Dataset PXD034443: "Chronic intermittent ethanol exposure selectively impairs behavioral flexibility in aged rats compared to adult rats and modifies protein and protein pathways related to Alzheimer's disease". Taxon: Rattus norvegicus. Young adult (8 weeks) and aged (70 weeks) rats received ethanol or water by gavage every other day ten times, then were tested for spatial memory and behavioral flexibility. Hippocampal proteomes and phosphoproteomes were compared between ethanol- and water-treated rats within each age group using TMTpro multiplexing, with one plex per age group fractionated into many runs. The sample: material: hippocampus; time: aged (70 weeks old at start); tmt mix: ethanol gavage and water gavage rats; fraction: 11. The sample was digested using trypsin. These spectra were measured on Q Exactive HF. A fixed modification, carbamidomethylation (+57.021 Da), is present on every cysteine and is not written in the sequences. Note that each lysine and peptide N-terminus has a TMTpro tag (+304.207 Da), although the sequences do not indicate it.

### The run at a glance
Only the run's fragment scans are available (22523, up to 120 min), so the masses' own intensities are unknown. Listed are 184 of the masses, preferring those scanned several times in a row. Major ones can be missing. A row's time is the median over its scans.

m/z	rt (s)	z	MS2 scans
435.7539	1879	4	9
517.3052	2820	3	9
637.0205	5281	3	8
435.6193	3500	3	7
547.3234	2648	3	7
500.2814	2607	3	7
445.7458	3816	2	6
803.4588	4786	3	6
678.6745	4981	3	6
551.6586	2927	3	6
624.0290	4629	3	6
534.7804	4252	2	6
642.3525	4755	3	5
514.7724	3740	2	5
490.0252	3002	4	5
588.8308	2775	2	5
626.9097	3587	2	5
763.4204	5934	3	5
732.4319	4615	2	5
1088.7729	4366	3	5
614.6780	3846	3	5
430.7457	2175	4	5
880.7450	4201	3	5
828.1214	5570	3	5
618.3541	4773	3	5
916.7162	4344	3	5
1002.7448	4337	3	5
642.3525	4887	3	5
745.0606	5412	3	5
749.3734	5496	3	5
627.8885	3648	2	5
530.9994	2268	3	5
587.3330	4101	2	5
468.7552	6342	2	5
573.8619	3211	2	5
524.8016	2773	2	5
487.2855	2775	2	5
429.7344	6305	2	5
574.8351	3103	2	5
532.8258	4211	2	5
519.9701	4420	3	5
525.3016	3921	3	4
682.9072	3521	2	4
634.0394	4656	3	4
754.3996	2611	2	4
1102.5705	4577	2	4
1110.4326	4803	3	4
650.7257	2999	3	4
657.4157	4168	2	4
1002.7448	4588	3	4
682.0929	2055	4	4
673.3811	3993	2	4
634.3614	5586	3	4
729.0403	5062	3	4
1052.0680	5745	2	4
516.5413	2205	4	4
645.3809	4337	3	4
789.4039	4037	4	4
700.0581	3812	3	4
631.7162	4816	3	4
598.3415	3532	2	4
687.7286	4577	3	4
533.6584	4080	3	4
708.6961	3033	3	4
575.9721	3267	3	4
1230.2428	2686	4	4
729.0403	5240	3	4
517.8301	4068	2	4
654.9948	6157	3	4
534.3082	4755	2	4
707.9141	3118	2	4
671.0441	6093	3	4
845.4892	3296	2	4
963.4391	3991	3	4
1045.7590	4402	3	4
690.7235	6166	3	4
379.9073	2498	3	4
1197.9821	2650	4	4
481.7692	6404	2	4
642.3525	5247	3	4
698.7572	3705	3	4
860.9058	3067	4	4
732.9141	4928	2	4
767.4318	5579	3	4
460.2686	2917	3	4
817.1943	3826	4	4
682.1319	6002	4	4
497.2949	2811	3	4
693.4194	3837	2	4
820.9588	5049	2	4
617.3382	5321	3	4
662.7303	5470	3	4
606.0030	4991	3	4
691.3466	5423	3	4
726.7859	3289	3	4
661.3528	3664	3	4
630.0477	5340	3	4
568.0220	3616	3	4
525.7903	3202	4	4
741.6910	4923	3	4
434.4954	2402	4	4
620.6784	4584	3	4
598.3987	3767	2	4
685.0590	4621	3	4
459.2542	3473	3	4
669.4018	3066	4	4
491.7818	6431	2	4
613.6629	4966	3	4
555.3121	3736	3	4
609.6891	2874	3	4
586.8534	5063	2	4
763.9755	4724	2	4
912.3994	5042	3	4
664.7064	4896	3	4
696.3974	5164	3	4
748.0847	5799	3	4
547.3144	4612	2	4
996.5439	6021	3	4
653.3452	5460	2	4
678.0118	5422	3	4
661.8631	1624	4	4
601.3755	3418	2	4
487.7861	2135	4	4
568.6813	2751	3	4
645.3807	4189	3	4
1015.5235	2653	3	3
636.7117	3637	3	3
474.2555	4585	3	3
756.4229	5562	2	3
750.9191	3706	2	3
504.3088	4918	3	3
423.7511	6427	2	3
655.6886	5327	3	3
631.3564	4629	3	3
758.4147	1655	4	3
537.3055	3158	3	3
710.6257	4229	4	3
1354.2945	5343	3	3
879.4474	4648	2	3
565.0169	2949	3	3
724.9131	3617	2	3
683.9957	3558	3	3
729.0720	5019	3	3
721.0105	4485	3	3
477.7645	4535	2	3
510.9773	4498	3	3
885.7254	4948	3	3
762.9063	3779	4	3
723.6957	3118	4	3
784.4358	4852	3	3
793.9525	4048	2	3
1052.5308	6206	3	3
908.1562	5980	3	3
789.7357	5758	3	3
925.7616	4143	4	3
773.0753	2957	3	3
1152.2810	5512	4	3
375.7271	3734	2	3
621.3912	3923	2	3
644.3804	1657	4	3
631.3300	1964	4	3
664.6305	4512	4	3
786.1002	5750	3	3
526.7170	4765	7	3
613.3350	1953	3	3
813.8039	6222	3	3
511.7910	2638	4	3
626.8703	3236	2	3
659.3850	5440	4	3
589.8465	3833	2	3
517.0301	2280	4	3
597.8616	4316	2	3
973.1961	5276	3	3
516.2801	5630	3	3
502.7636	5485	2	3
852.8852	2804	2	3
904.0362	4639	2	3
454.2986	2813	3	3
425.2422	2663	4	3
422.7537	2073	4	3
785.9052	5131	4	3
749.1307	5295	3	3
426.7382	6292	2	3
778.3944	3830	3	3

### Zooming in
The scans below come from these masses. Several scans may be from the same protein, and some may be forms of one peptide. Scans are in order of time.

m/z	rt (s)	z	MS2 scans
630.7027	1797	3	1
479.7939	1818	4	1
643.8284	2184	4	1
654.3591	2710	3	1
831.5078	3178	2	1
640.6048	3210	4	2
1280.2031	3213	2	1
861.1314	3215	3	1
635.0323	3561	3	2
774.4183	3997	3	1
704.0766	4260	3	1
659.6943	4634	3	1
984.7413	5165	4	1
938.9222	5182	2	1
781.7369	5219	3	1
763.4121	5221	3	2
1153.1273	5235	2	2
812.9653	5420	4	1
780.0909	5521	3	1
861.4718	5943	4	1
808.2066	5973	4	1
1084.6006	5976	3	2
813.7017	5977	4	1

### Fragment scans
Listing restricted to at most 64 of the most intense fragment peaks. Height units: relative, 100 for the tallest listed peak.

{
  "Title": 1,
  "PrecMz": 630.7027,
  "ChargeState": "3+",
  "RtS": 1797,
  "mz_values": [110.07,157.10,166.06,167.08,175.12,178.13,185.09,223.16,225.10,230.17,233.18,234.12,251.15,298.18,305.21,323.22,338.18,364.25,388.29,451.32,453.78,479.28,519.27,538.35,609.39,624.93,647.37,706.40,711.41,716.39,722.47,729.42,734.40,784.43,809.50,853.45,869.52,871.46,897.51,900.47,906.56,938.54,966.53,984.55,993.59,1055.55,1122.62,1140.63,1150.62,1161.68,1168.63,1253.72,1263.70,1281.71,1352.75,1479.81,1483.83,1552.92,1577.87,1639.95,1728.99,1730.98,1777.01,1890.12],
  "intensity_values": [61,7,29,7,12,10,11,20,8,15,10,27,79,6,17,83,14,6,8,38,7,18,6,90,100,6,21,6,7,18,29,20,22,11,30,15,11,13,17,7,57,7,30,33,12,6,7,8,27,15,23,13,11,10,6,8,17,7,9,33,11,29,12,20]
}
Top hit: LHSSPASPSLASK, probability 99%
Matched peaks:
y3	609.39
y2	538.35
imm. H	110.07
y6	906.56
y1	451.32
b7	984.55
y5	809.50
b7-H2O	966.53
y4	722.47
b9-H2O	1150.62
b9	1168.63
b4	729.42
b6	897.51
tag ion	305.21
y9	1161.68
a10	1253.72
y7	993.59
int. SP	185.09
b10-H2O	1263.70
a6	869.52
b10	1281.71
int. HS	225.10
a9	1140.63
b4-H2O	711.41
int. SP-CO	157.10
int. SP-H2O	167.08
y6^2	453.78
int. PSL	298.18
b11	1352.75

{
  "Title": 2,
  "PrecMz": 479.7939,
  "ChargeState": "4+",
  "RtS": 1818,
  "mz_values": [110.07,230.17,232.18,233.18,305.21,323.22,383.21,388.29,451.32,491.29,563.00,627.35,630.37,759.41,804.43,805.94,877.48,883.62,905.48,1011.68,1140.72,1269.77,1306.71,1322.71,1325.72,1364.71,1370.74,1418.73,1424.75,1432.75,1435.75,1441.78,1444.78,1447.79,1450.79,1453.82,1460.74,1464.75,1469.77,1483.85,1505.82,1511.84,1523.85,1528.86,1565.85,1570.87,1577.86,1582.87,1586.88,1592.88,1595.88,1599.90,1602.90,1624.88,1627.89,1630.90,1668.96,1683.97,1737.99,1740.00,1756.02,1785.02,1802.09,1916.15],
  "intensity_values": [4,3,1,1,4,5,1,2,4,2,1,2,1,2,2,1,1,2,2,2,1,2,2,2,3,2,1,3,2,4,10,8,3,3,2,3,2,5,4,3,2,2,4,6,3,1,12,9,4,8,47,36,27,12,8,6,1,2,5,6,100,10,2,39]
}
Top hit: WREEQKK, probability 90%
Matched peaks:
precursor	1916.15
tag ion	305.21
y1	451.32
y3	1011.68
b4	905.48
y2	883.62
b1	491.29
b3-NH3	759.41
y5	1269.77
b2-NH3	630.37
y4	1140.72
a4	877.48

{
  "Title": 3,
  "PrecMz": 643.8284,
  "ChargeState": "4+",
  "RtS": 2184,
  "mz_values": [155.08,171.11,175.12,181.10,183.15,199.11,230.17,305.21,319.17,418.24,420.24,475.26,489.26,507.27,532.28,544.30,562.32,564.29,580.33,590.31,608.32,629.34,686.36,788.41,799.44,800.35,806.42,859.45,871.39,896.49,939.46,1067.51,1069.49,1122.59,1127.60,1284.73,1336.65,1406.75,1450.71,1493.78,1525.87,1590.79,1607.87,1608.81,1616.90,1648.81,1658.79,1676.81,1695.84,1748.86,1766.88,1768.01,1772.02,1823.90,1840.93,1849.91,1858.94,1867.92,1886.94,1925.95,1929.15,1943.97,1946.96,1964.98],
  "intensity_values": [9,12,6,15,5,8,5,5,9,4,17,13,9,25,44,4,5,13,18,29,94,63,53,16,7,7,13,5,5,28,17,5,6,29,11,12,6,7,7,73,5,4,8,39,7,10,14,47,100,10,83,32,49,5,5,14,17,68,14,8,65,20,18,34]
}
Top hit: DSTPTASDSQRPEPLGPGGVSGR, probability 99%
Matched peaks:
y17	1695.84
b3	608.32
y18	1766.88
y15	1493.78
y19	1867.92
y7	629.34
y8	686.36
b13	1676.81
y6	532.28
y16	1608.81
y20	1964.98
y12	1122.59
b3-H2O	590.31
y10	896.49
b2	507.27
b16	1943.97
y20-H2O	1946.96
a3	580.33
a15	1858.94
b1	420.24
b5-H2O	788.41
int. TP-H2O	181.10
b13-H2O	1658.79
y19-H2O	1849.91
b15	1886.94
y5	475.26
b5	806.42
int. LG	171.11
y18-H2O	1748.86
a13	1648.81
y3	319.17
b2-H2O	489.26
int. GP	155.08
b16-H2O	1925.95
int. TP	199.11
y14	1406.75
b11	1450.71
y9	799.44
y1	175.12
tag ion	305.21
b6-H2O	859.45
y4	418.24
y16-H2O	1590.79

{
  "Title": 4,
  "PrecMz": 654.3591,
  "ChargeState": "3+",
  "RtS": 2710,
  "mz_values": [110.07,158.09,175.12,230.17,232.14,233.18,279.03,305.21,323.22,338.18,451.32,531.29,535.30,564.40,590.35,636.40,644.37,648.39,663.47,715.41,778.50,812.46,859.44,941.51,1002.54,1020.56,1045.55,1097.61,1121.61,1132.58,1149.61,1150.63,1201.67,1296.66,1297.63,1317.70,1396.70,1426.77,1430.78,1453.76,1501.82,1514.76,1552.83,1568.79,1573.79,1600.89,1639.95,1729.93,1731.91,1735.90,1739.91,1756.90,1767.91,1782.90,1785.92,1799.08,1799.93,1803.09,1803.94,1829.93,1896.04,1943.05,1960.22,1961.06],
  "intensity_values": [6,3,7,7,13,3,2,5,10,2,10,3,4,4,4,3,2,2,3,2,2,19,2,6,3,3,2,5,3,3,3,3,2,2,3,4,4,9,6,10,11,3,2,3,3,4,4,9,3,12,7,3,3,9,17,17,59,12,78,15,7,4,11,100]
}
Top hit: TELSEREPALAVEGR, probability 99%
Matched peaks:
precursor	1961.06
y8	812.46
y2	232.14
b11	1501.82
b13	1729.93
y13	1426.77
y1	175.12
y9	941.51
b10	1430.78
y10	1097.61
tag ion	305.21
b12	1600.89
b9	1317.70
b2	535.30
y5	531.29
b6	1020.56
a7	1121.61
b7-NH3	1132.58
y1-NH3	158.09
b7	1149.61
y6	644.37
y12-NH3	1296.66
y7	715.41
b3	648.39

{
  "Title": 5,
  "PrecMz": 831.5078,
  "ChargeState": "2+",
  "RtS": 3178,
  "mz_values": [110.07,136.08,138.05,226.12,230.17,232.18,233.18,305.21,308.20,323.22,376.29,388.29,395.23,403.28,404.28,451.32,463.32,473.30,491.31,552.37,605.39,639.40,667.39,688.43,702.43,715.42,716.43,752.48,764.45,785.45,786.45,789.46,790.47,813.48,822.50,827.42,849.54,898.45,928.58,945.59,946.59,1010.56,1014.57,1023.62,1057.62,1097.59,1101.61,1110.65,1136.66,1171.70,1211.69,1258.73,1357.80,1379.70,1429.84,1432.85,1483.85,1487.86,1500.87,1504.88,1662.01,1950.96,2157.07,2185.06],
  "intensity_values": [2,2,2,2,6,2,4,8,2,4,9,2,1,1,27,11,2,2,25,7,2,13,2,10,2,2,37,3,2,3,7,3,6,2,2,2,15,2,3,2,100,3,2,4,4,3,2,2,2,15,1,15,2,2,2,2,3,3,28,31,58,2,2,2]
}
Top hit: VSPQPPLSTK, probability 99%
Matched peaks:
y6	946.59
precursor	1662.01
b4	716.43
b1	404.28
b2	491.31
y5	849.54
y8	1171.70
y9	1258.73
y3	639.40
y1	451.32
a4	688.43
a1	376.29
tag ion	305.21
y2	552.37
y7-NH3	1057.62
b7	1023.62
y6-H2O	928.58
y4	752.48
precursor-H2O^2	822.50
int. PQ	226.12
b8	1110.65
b2-H2O	473.30
a2	463.32
b5	813.48
int. PPL	308.20
int. PPLS	395.23
b9	1211.69

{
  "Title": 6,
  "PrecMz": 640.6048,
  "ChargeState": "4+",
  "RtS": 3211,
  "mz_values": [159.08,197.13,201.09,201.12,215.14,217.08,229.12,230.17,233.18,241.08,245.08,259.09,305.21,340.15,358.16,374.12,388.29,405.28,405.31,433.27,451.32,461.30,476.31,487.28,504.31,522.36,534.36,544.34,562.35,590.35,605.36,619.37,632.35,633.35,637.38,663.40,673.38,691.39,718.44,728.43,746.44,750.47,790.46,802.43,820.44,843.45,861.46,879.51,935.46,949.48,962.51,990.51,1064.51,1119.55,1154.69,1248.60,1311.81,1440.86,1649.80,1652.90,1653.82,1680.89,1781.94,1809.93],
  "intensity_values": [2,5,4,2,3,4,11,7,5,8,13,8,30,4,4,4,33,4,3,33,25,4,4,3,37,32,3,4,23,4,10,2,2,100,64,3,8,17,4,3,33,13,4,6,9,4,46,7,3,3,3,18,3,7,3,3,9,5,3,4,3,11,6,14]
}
Top hit: QAELDEEEKEIDAK, probability 99%
Matched peaks:
b3	633.35
y3	637.38
b5	861.46
b2	504.31
b1	433.27
b4	746.44
y2	522.36
tag ion	305.21
y1	451.32
int. EK	562.35
b6	990.51
int. EEK	691.39
b10	1809.93
int. DE	245.08
y4	750.47
b9	1680.89
int. LD	229.12
a3	605.36
int. EEEK	820.44
y6	1311.81
int. EEK-H2O	673.38
int. EE-H2O	241.08
int. EE	259.09
b7	1119.55
y5	879.51
a10	1781.94
y7	1440.86
int. EK-H2O	544.34
int. DE-CO	217.08
int. ELD	358.16
int. ELD-H2O	340.15
int. DEE	374.12
a4	718.44
int. AE	201.09
a2	476.31
b5-H2O	843.45
a9	1652.90
a1	405.28
int. KEID	790.46
b2-NH3	487.28
a6	962.51
b8	1248.60
b4-H2O	728.43
int. EK-CO	534.36
y3-H2O	619.37
int. LD-CO	201.12

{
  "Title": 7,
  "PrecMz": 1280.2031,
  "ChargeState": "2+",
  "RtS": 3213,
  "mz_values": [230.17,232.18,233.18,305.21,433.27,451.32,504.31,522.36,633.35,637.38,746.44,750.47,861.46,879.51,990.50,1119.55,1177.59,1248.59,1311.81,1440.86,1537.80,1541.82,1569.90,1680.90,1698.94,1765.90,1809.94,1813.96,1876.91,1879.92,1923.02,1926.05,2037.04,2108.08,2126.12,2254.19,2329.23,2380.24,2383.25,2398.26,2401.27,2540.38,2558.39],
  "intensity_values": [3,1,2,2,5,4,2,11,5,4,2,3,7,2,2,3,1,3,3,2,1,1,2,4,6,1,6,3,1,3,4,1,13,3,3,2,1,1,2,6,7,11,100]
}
Same neutral mass as scan 6, at another charge and at about the same time. The peaks in common include scan 6's b10, y1, y2, y3, y4, y5, y6 and y7.
Top hit: QAELDEEEKEIDAK, probability 99%
Matched peaks:
y2	522.36
b5	861.46
y9	1698.94
b10	1809.94
b1	433.27
b3	633.35
y3	637.38
b11	1923.02
y1	451.32
b9	1680.90
y6	1311.81
b8	1248.59
y4	750.47
y10	1813.96
b7	1119.55
tag ion	305.21
b4	746.44
y5	879.51
b2	504.31
y8	1569.90
b6	990.50
y7	1440.86

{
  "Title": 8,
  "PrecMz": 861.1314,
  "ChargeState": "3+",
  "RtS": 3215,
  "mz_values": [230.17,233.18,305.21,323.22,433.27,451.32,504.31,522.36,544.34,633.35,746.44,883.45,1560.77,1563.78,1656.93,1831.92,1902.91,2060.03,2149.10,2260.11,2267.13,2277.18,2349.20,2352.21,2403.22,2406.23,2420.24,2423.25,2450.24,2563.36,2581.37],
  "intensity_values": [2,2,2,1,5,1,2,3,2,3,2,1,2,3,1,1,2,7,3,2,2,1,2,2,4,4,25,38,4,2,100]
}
Top hit: QAELDEEEKEIDAK + a sodium ion in place of a proton (+21.982 Da) (site open), probability 40%; something unlisted, probability 60%
Matched peaks:
precursor	2581.37
b12	2060.03
b1	433.27
b3	633.35
y2	522.36
y13	2149.10
b4	746.44
b2	504.31
tag ion	305.21
b5	883.45
y1	451.32
b10	1831.92

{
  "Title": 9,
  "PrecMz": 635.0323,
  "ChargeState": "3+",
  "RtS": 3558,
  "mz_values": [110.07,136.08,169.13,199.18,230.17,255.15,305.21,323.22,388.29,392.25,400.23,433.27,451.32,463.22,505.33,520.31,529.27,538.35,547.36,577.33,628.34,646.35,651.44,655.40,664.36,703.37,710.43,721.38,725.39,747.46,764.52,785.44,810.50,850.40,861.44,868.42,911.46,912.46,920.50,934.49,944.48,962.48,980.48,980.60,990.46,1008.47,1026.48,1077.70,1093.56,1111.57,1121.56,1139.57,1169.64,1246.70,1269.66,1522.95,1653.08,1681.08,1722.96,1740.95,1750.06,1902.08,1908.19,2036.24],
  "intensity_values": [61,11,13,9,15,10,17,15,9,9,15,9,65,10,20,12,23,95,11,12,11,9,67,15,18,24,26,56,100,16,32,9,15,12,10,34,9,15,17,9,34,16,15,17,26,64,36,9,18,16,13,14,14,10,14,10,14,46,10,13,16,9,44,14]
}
Top hit: GGTGSGM[+15.9949]GTLLISK, probability 99%
Matched peaks:
y2	538.35
y3	651.44
y1	451.32
b9-H2O	1008.47
b6	721.38
b9	1026.48
b7	868.42
y4	764.52
b6-H2O	703.37
b5	664.36
tag ion	305.21
a10	1111.57
b9-CH4SO	962.48
b10	1139.57
b10-H2O	1121.56
b4	577.33
b3	520.31
b7-H2O	850.40
b8-CH4SO	861.44
b5-H2O	646.35

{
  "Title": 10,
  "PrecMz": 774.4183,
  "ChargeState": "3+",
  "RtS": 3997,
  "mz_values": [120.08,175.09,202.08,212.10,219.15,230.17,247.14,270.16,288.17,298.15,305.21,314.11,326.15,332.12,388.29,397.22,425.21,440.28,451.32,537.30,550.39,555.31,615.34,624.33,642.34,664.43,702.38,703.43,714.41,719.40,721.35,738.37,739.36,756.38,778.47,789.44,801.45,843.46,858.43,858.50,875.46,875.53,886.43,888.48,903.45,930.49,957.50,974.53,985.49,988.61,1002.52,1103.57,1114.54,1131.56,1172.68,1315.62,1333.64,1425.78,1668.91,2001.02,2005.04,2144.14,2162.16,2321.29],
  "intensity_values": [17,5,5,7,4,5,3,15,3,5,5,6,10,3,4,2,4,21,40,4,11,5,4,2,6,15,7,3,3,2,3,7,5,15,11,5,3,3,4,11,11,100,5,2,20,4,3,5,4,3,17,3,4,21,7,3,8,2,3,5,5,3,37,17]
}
Top hit: NSSYFVEW[+15.9949]IPNNVK, probability 90%
Matched peaks:
y5	875.53
y1	451.32
b7	1131.56
b5	903.45
imm. F	120.08
b6	1002.52
b4	756.38
y3	664.43
y5-NH3	858.50
y2	550.39
a5	875.46
y4	778.47
int. PNN	326.15
b8	1333.64
int. PN	212.10
b4-H2O	738.37
int. EW[+15.9949]-H2O	314.11
tag ion	305.21
b5-NH3	886.43
a6	974.53
b4-NH3	739.36
b7-NH3	1114.54
int. FV-CO	219.15
b6-NH3	985.49
int. PNNV	425.21
b8-H2O	1315.62
y6	988.61
int. EW[+15.9949]	332.12
a7	1103.57
int. FV	247.14

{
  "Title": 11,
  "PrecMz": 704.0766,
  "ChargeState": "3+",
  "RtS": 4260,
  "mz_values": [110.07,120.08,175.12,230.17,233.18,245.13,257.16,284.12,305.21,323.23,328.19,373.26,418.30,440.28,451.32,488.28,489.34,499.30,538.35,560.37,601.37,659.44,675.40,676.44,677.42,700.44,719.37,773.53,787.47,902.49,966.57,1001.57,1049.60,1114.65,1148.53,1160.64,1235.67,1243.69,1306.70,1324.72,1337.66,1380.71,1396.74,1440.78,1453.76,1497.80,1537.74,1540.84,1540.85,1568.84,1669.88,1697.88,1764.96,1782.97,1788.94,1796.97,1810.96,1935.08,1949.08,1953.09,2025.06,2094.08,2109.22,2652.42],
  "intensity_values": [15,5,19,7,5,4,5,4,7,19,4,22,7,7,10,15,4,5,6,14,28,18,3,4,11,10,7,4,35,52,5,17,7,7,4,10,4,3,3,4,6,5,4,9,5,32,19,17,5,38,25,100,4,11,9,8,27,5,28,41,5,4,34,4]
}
Top hit: LGW[+31.9898]VRPDLGELSK, probability 30%; something unlisted, probability 70%
Matched peaks:
b7	1160.64
y1	451.32
b1	418.30
tag ion	305.21
y2	538.35

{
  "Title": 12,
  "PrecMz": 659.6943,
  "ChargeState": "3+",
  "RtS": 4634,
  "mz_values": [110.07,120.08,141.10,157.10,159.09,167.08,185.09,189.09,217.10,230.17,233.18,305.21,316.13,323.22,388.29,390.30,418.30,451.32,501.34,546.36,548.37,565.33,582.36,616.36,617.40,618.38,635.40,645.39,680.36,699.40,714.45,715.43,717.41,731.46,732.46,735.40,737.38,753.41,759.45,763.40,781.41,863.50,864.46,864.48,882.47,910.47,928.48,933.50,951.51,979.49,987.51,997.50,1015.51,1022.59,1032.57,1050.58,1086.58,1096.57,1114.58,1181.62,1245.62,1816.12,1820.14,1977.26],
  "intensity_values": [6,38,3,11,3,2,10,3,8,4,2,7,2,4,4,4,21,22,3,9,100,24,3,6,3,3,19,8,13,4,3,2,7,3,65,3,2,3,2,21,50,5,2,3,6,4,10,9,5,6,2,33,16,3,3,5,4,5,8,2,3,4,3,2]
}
Top hit: IM[+15.9949]N[+0.9840]TFSVMPSPK, probability 99%
Matched peaks:
y2	548.37
y4	732.46
b4	781.41
imm. F	120.08
b6-H2O	997.50
b2	565.33
y1	451.32
b4-H2O	763.40
b1	418.30
y3	635.40
b6	1015.51
b3	680.36
int. PS-CO	157.10
b5	928.48
int. PS	185.09
b7	1114.58
b4-CH4SO	717.41
tag ion	305.21
b3-CH4SO	616.36
b6-CH4SO	951.51
y5	863.50
b7-H2O	1096.57
b7-CH4SO	1050.58
a1	390.30
a7	1086.58
b5-H2O	910.47
a4	753.41
b2-CH4SO	501.34
b5-CH4SO	864.48
y7-NH3	1032.57
y3-NH3	618.38
b8	1245.62
y4-H2O	714.45
y3-H2O	617.40
b8-CH4SO	1181.62
int. PS-H2O	167.08
y4-NH3	715.43
int. MPS	316.13
a6	987.51

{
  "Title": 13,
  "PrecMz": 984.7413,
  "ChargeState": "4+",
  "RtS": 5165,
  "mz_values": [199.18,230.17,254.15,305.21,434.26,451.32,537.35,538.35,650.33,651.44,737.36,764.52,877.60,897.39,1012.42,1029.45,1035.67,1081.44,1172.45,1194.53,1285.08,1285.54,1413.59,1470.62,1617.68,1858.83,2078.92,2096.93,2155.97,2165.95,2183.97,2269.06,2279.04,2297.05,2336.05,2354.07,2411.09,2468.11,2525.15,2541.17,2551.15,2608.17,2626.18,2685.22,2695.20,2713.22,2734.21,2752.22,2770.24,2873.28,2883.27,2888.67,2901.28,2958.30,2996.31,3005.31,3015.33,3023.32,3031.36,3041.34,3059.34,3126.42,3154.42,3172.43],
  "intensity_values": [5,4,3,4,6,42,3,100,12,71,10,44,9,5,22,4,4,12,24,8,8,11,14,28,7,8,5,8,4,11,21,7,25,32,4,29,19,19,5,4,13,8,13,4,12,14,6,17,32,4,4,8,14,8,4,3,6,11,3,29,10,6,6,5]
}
Compared with scan 9, the neutral mass is about 2032.86 Da heavier. Shared peaks include scan 9's y1, y2, y3 and y4. Moved by the same mass: that scan's b7 to 2901.28 (b25 here), b9 to 3059.34 (b27 here), b10 to 3172.43 (b28 here).
Top hit: ESESCDCLQGFQLTHSLGGGTGSGMGTLLISK, probability 99%
Matched peaks:
y2	538.35
y3	651.44
y4	764.52
y1	451.32
b17	2297.05
b24	2770.24
b27-H2O	3041.34
b18	2354.07
b10	1470.62
b17-H2O	2279.04
b7	1172.45
b6	1012.42
b16	2183.97
b19	2411.09
b20	2468.11
b24-H2O	2752.22
b9	1413.59
b25	2901.28
b23	2713.22
b22	2626.18
b21-H2O	2551.15
b3	650.33
b23-H2O	2695.20
b8	1285.54
b16-H2O	2165.95
b4	737.36
b27	3059.34
y5	877.60
b15	2096.93
b26	2958.30
b22-H2O	2608.17
b21^2	1285.08
b13	1858.83
b11	1617.68
a17	2269.06
b1	434.26
b28-H2O	3154.42
b28	3172.43
b15-H2O	2078.92
b5	897.39
a25	2873.28
a16	2155.97
b25-H2O	2883.27
a23	2685.22
y7	1035.67
tag ion	305.21
b18-H2O	2336.05
a27	3031.36

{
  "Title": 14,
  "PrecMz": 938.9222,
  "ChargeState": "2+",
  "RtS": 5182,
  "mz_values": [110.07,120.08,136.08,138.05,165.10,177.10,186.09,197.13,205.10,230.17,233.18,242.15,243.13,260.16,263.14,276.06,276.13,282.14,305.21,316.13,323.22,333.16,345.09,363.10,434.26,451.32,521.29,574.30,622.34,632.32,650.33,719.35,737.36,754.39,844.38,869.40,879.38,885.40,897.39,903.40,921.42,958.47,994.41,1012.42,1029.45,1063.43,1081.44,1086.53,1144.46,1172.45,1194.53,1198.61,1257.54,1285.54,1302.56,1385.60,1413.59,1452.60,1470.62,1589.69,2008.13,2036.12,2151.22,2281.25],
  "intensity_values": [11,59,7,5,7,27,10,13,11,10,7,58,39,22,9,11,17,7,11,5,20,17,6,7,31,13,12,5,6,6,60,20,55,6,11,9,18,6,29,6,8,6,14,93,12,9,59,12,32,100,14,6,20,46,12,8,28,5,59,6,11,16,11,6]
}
Relative to scan 13, the neutral mass is about 2059.11 Da lighter. Shared peaks include that scan's b3, b4, b5, b6, b7, b8, b9 and b10.
Top hit: ESESCDCLQGFQL, probability 80%; ESESCDCLQGFQI, probability 15%
Matched peaks under the best match:
b7	1172.45
b6	1012.42
b3	650.33
imm. F	120.08
b10	1470.62
y2-H2O	242.15
b4	737.36
b8	1285.54
y2-NH3	243.13
a7	1144.46
b1	434.26
b5	897.39
b9	1413.59
int. GF-CO	177.10
y2	260.16
a8	1257.54
b4-H2O	719.35
b5-H2O	879.38
int. FQ	276.13
int. QGF	333.16
b6-H2O	994.41
b2	521.29
tag ion	305.21
int. CD	276.06
int. GF	205.10
int. QG	186.09
a5	869.40
a9	1385.60
int. SCD	363.10
b3-H2O	632.32
int. SCD-H2O	345.09
a3	622.34
b10-H2O	1452.60

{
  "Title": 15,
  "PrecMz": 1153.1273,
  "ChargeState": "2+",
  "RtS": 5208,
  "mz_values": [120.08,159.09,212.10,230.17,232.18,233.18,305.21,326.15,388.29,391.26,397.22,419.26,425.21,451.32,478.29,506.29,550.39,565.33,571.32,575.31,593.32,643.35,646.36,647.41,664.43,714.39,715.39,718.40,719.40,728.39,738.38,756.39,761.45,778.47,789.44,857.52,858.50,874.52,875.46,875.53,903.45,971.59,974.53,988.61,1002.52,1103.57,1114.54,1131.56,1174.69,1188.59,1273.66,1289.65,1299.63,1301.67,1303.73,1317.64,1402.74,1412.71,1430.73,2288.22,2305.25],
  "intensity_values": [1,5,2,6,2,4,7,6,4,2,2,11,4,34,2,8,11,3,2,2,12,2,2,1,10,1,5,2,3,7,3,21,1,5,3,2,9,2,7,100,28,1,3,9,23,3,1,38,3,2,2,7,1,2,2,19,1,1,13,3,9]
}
Against scan 10, this peptide measures about 15.99 Da lighter. The peaks in common include scan 10's b6, b7, y1, y2, y3, y4, y5 and y6. Moved by the same mass: scan 10's b8 to 1317.64.
Top hit: NSSYFVEWIPNNVK, probability 99%
Matched peaks:
y5	875.53
b7	1131.56
y1	451.32
b5	903.45
b6	1002.52
b4	756.39
b8	1317.64
b9	1430.73
b3	593.32
b1	419.26
y2	550.39
y3	664.43
y5-NH3	858.50
precursor	2305.25
y6	988.61
b2	506.29
a8	1289.65
a5	875.46
a4	728.39
tag ion	305.21
int. PNN	326.15
imm. W	159.09
y4	778.47
int. PNNV	425.21
b4-H2O	738.38
y7	1174.69
a6	974.53
a3	565.33
a7	1103.57
y8	1303.73
b3-H2O	575.31
a2	478.29
a1	391.26
int. PN	212.10
b7-NH3	1114.54
imm. F	120.08
a9	1402.74
b9-H2O	1412.71
b8-H2O	1299.63
y4-NH3	761.45
y6-NH3	971.59
y3-NH3	647.41

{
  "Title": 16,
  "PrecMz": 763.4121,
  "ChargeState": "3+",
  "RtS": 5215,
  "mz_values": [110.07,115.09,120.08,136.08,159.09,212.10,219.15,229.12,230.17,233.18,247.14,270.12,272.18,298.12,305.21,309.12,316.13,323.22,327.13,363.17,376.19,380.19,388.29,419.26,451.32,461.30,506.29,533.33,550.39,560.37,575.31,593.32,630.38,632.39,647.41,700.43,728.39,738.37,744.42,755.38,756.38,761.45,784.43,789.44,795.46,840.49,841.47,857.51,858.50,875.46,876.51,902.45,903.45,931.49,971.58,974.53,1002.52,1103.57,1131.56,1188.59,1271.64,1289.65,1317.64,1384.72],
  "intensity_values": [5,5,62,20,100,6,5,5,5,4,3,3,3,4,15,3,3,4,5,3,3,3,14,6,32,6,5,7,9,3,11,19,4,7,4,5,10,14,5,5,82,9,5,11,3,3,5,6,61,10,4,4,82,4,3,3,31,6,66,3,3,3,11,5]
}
Compared with scan 15, this peptide measures about 17.03 Da lighter. Shared peaks include scan 15's b3, b4, b5, b6, b7, b8, y1 and y2. Shifted by that mass: that scan's y3 to 647.41, y4 to 761.45, y5 to 858.50, y6 to 971.58.
Top hit: NSSYFVEWIPNN[-17.0265]VK, probability 70%; something unlisted, probability 30%
Matched peaks:
imm. W	159.09
b4	756.38
b5	903.45
b7	1131.56
imm. F	120.08
y5	858.50
y1	451.32
b6	1002.52
imm. Y	136.08
b3	593.32
tag ion	305.21
b4-H2O	738.37
b8	1317.64
b3-H2O	575.31
a4	728.39
a5	875.46
y2	550.39
y4	761.45
a7	1103.57
b1	419.26
int. PN	212.10
b2	506.29
int. VE	229.12
y4-NH3	744.42
int. FV-CO	219.15
y5-NH3	841.47
y3	647.41
y3-NH3	630.38
int. EW-H2O	298.12
a6	974.53
y6	971.58
int. FV	247.14
int. PNN[-17.0265]	309.12
int. EW	316.13
a8	1289.65
int. FVE	376.19

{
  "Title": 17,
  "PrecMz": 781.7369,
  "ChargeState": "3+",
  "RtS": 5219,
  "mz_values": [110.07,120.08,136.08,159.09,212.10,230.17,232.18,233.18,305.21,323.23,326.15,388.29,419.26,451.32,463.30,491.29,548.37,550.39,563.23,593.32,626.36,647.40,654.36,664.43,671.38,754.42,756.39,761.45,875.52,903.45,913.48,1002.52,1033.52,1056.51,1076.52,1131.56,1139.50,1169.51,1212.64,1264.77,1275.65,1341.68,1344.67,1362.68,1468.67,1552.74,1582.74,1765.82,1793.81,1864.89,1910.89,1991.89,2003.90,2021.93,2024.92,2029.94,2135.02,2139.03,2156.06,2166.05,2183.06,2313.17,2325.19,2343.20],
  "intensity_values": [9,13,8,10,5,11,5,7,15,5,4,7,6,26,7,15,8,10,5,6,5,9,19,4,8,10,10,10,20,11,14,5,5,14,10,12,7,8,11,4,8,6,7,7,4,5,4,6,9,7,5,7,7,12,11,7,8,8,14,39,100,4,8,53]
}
Against scan 15, the neutral mass is about 37.95 Da heavier. Recurring here: scan 15's b3, b4, b5, b6, y1, y2, y3 and y5. Moved by the same mass: scan 15's b7 to 1169.51, b9 to 1468.67, y8 to 1341.68.
Top hit: NSSYFVEWIPNNVK plus a calcium ion in place of two protons (+37.947 Da), site not determined, probability 90%
Matched peaks:
precursor	2343.20
y1	451.32
y5	875.52
tag ion	305.21
imm. F	120.08
b5	903.45
y4-NH3	761.45
b4	756.39
imm. W	159.09
y2	550.39
b12	1793.81
y3-NH3	647.40
b7	1169.51
imm. Y	136.08
b3	593.32
y8	1341.68
b1	419.26
a12	1765.82
b6	1002.52
b9	1468.67
y3	664.43
int. PNN	326.15

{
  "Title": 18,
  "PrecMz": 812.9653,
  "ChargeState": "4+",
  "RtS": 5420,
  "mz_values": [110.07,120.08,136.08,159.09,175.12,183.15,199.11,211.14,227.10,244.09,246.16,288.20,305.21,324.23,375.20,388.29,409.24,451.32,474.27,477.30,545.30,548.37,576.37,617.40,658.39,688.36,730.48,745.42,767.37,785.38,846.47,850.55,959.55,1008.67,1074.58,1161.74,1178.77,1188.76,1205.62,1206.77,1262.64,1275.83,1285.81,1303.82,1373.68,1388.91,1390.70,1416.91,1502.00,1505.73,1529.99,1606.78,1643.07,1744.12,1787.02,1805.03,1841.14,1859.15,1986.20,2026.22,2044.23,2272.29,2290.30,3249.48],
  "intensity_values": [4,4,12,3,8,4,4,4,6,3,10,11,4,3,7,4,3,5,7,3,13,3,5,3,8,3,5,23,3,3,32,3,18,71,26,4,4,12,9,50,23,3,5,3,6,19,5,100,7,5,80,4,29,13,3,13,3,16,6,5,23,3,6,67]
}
Top hit: TAVKPTPIILTDQGMDLTSLAVEAR, probability 99%
Matched peaks:
b8	1416.91
b9	1529.99
b4	1008.67
b6	1206.77
y8	846.47
b10	1643.07
y10	1074.58
y7	745.42
y12	1262.64
b14	2044.23
a8	1388.91
y9	959.55
b12	1859.15
y5	545.30
b11	1744.12
b6-H2O	1188.76
y2	246.16
y11	1205.62
y6	658.39
y1	175.12
y3	375.20
a9	1502.00
y4	474.27
b16	2290.30
y13-NH3	1373.68
int. VKPT	730.48
b7-H2O	1285.81
y14	1505.73
b3	576.37
b14-H2O	2026.22
y13	1390.70
y15	1606.78
int. PI-CO	183.15
int. PT	199.11
tag ion	305.21
a6	1178.77
int. PI	211.14
b12-H2O	1841.14
a7	1275.83
int. PII	324.23
b2	477.30
int. DQ	244.09
b16-H2O	2272.29
int. PTPI	409.24
a3	548.37
b7	1303.82

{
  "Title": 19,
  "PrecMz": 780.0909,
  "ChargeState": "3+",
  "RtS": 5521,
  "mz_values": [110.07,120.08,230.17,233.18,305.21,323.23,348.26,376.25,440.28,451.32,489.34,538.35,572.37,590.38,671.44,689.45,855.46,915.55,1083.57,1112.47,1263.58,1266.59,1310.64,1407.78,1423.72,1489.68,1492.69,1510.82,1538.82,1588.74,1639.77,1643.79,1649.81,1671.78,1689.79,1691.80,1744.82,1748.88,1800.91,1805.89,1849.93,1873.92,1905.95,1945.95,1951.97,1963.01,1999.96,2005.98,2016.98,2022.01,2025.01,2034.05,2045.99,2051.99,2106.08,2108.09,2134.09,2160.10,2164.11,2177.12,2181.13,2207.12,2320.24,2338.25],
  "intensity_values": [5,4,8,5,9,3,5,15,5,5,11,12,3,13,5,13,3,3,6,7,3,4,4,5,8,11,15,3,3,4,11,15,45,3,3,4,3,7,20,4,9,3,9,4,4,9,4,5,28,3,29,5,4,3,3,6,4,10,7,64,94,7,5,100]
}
Top hit: unknown

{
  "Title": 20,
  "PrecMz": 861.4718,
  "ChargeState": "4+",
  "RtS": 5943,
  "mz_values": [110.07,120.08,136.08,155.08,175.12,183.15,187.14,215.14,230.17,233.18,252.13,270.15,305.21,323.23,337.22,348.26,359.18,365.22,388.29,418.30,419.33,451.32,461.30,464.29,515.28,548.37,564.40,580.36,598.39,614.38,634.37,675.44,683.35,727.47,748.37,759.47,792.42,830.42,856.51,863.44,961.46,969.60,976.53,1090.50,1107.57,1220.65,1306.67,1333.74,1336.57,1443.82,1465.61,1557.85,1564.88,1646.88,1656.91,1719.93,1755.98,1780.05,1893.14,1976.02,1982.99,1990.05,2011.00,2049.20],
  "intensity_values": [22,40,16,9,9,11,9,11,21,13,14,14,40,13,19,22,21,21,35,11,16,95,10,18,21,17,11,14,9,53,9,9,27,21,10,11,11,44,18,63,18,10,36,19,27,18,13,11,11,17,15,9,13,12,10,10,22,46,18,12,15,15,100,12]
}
Top hit: CFAFMEMDEIKPGPIVIELYK, probability 99%
Matched peaks:
b11	2011.00
y1	451.32
y2	614.38
b4	830.42
tag ion	305.21
imm. F	120.08
b3	683.35
int. PGPI	365.22
y3	727.47
b6	1090.50
b5	961.46
y4	856.51
int. PGPIV	464.29
imm. Y	136.08
a11	1982.99
b9	1465.61
int. PGP	252.13
b8	1336.57
y5	969.60
int. EIK	675.44

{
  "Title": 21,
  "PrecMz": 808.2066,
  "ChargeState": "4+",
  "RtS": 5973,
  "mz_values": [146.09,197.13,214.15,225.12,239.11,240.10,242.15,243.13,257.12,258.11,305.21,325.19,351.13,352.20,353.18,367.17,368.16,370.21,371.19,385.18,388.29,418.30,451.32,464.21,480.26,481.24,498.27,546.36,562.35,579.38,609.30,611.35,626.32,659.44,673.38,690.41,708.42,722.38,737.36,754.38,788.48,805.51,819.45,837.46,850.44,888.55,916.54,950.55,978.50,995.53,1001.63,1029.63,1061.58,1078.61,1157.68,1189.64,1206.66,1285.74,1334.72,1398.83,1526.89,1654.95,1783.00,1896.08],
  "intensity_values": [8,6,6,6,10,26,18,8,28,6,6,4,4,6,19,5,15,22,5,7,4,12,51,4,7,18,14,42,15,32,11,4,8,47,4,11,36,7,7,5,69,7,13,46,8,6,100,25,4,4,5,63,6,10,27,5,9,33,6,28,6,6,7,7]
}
Top hit: LQLEQIQQLQQQLQQQLEEQK, probability 99%
Matched peaks:
b5	916.54
b4	788.48
b6	1029.63
y1	451.32
b3	659.44
y4	837.46
b2	546.36
y3	708.42
b8	1285.74
y2	579.38
int. QQ	257.12
b9	1398.83
b7	1157.68
int. EQ-H2O	240.10
y5	950.55
int. QIQ	370.21
int. QLE-H2O	353.18
int. QL	242.15
y2-NH3	562.35
int. QIQQ	498.27
y4-H2O	819.45
b1	418.30
y3-H2O	690.41
y6	1078.61
y7	1206.66
int. LE	243.13
int. QQQ	385.18
b13	1896.08
b12	1783.00
b11	1654.95
a5	888.55
int. EQ	258.11
y8	1334.72
int. QL-CO	214.15
y6-NH3	1061.58
b10	1526.89
int. LE-H2O	225.12
tag ion	305.21
y7-NH3	1189.64
int. QLE	371.19
a6	1001.63

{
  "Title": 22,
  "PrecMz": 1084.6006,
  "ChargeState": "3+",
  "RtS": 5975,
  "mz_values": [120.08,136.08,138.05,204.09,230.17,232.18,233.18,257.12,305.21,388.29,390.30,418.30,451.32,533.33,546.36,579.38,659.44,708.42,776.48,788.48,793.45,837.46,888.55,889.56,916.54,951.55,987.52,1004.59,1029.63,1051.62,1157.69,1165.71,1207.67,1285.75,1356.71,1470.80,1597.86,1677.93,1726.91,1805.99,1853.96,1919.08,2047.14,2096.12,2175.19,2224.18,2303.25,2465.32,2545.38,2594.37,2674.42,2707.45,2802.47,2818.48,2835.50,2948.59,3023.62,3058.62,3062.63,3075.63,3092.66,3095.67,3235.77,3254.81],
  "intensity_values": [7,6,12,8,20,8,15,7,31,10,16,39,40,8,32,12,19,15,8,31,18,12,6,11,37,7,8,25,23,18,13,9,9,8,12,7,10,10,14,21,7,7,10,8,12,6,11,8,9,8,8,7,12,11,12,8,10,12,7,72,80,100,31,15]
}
Compared with scan 21, the neutral mass is about 21.98 Da heavier. The peaks in common include scan 21's b4, b5, b6, b7, b8, y1, y2 and y3. Shifted by that mass: scan 21's y8 to 1356.71.
Top hit: LQLEQIQQLQQQLQQQLEEQK + a sodium ion in place of a proton (+21.982 Da) (site open), probability 90%
Matched peaks:
y1	451.32
b1	418.30
b5	916.54
b2	546.36
b4	788.48
tag ion	305.21
b6	1029.63
b3	659.44
a1	390.30
y3	708.42
b7	1157.69
y2	579.38
y8	1356.71
y10	1597.86
b8	1285.75
y12	1853.96
a5	888.55

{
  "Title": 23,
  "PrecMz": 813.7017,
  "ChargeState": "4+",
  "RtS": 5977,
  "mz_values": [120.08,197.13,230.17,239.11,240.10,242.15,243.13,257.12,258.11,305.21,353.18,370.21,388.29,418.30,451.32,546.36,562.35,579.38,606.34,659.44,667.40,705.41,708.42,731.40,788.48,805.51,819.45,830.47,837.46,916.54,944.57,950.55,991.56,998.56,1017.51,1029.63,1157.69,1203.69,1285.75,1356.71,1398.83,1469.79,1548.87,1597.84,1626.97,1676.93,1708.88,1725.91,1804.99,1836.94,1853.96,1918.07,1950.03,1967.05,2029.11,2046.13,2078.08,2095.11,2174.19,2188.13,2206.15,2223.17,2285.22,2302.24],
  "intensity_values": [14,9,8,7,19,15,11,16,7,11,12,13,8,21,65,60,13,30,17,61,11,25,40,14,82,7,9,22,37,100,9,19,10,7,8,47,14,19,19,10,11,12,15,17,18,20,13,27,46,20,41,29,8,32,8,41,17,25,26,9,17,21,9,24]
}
The same neutral mass and time as scan 22, whose b6, b7, b8, y2, y3, y8, y10 and y12 are here too. So this is probably the same peptide, though this scan can't settle it alone.
Top hit: unidentified

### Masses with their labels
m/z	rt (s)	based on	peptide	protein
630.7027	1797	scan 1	LHSSPASPSLASK	Bsn
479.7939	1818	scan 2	WREEQKK	Cltb
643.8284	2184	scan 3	DSTPTASDSQRPEPLGPGGVSGR	Bsn
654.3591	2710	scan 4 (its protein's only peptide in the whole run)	TELSEREPALAVEGR	Ppwd1 (rests on one peptide)
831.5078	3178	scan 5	VSPQPPLSTK	Bsn
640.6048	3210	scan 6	QAELDEEEKEIDAK	Bsn (or a close relative)
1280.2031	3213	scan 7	QAELDEEEKEIDAK	Bsn (or a close relative)
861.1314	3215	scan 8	QAELDEEEKEIDAK plus a sodium ion in place of a proton (+21.982 Da), site not determined (only a guess)	Bsn (or a close relative), if the peptide is right
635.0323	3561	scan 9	GGTGSGM[+15.9949]GTLLISK	Tubb2a (or a close relative)
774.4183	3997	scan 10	NSSYFVEW[+15.9949]IPNNVK	Tubb2a (or a close relative)
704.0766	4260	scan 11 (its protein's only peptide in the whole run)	LGW[+31.9898]VRPDLGELSK (only a guess)	Ndufa8, if the peptide is right (rests on one peptide)
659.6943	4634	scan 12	IM[+15.9949]N[+0.9840]TFSVMPSPK	Tubb2a (or a close relative)
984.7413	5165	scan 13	ESESCDCLQGFQLTHSLGGGTGSGMGTLLISK	Tubb2a (or a close relative)
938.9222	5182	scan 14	ESESCDCLQGFQL (I or L uncertain)	Tubb2a (or a close relative)
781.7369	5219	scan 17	NSSYFVEWIPNNVK, carrying a calcium ion in place of two protons (+37.947 Da) at an undetermined site	Tubb2a (or a close relative)
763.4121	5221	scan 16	NSSYFVEWIPNN[-17.0265]VK (uncertain)	Tubb2a (or a close relative), if the peptide is right
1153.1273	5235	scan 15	NSSYFVEWIPNNVK	Tubb2a (or a close relative)
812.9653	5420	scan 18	TAVKPTPIILTDQGMDLTSLAVEAR	Bsn
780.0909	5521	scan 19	not assigned	-
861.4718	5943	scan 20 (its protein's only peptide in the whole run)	CFAFMEMDEIKPGPIVIELYK	Aida (rests on one peptide)
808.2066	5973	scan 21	LQLEQIQQLQQQLQQQLEEQK	Bsn
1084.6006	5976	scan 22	LQLEQIQQLQQQLQQQLEEQK plus a sodium ion in place of a proton (+21.982 Da), site not determined	Bsn
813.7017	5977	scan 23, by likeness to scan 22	LQLEQIQQLQQQLQQQLEEQK and a sodium ion in place of a proton (+21.982 Da), position not fixed by the fragments	Bsn

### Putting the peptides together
- Scans 1, 3, 5, 6, 7, 18, 21 and 22: 6 peptides of Protein bassoon (Bsn, O88778). These scans cover residues 299-308, 1352-1364, 1661-1685, 2444-2464, 2956-2969 and 3237-3259 of its 3938 residues. 1 of the peptides could also come from a close relative. Scan 8 may belong here too.
- Scans 9, 10, 12, 13, 14, 15 and 17: 5 peptides of Tubulin beta-2A chain (Tubb2a, P85108). These scans cover residues 123-154, 163-174 and 337-350 of its 445 residues. Each could also come from a close relative. Scan 16 may belong here too.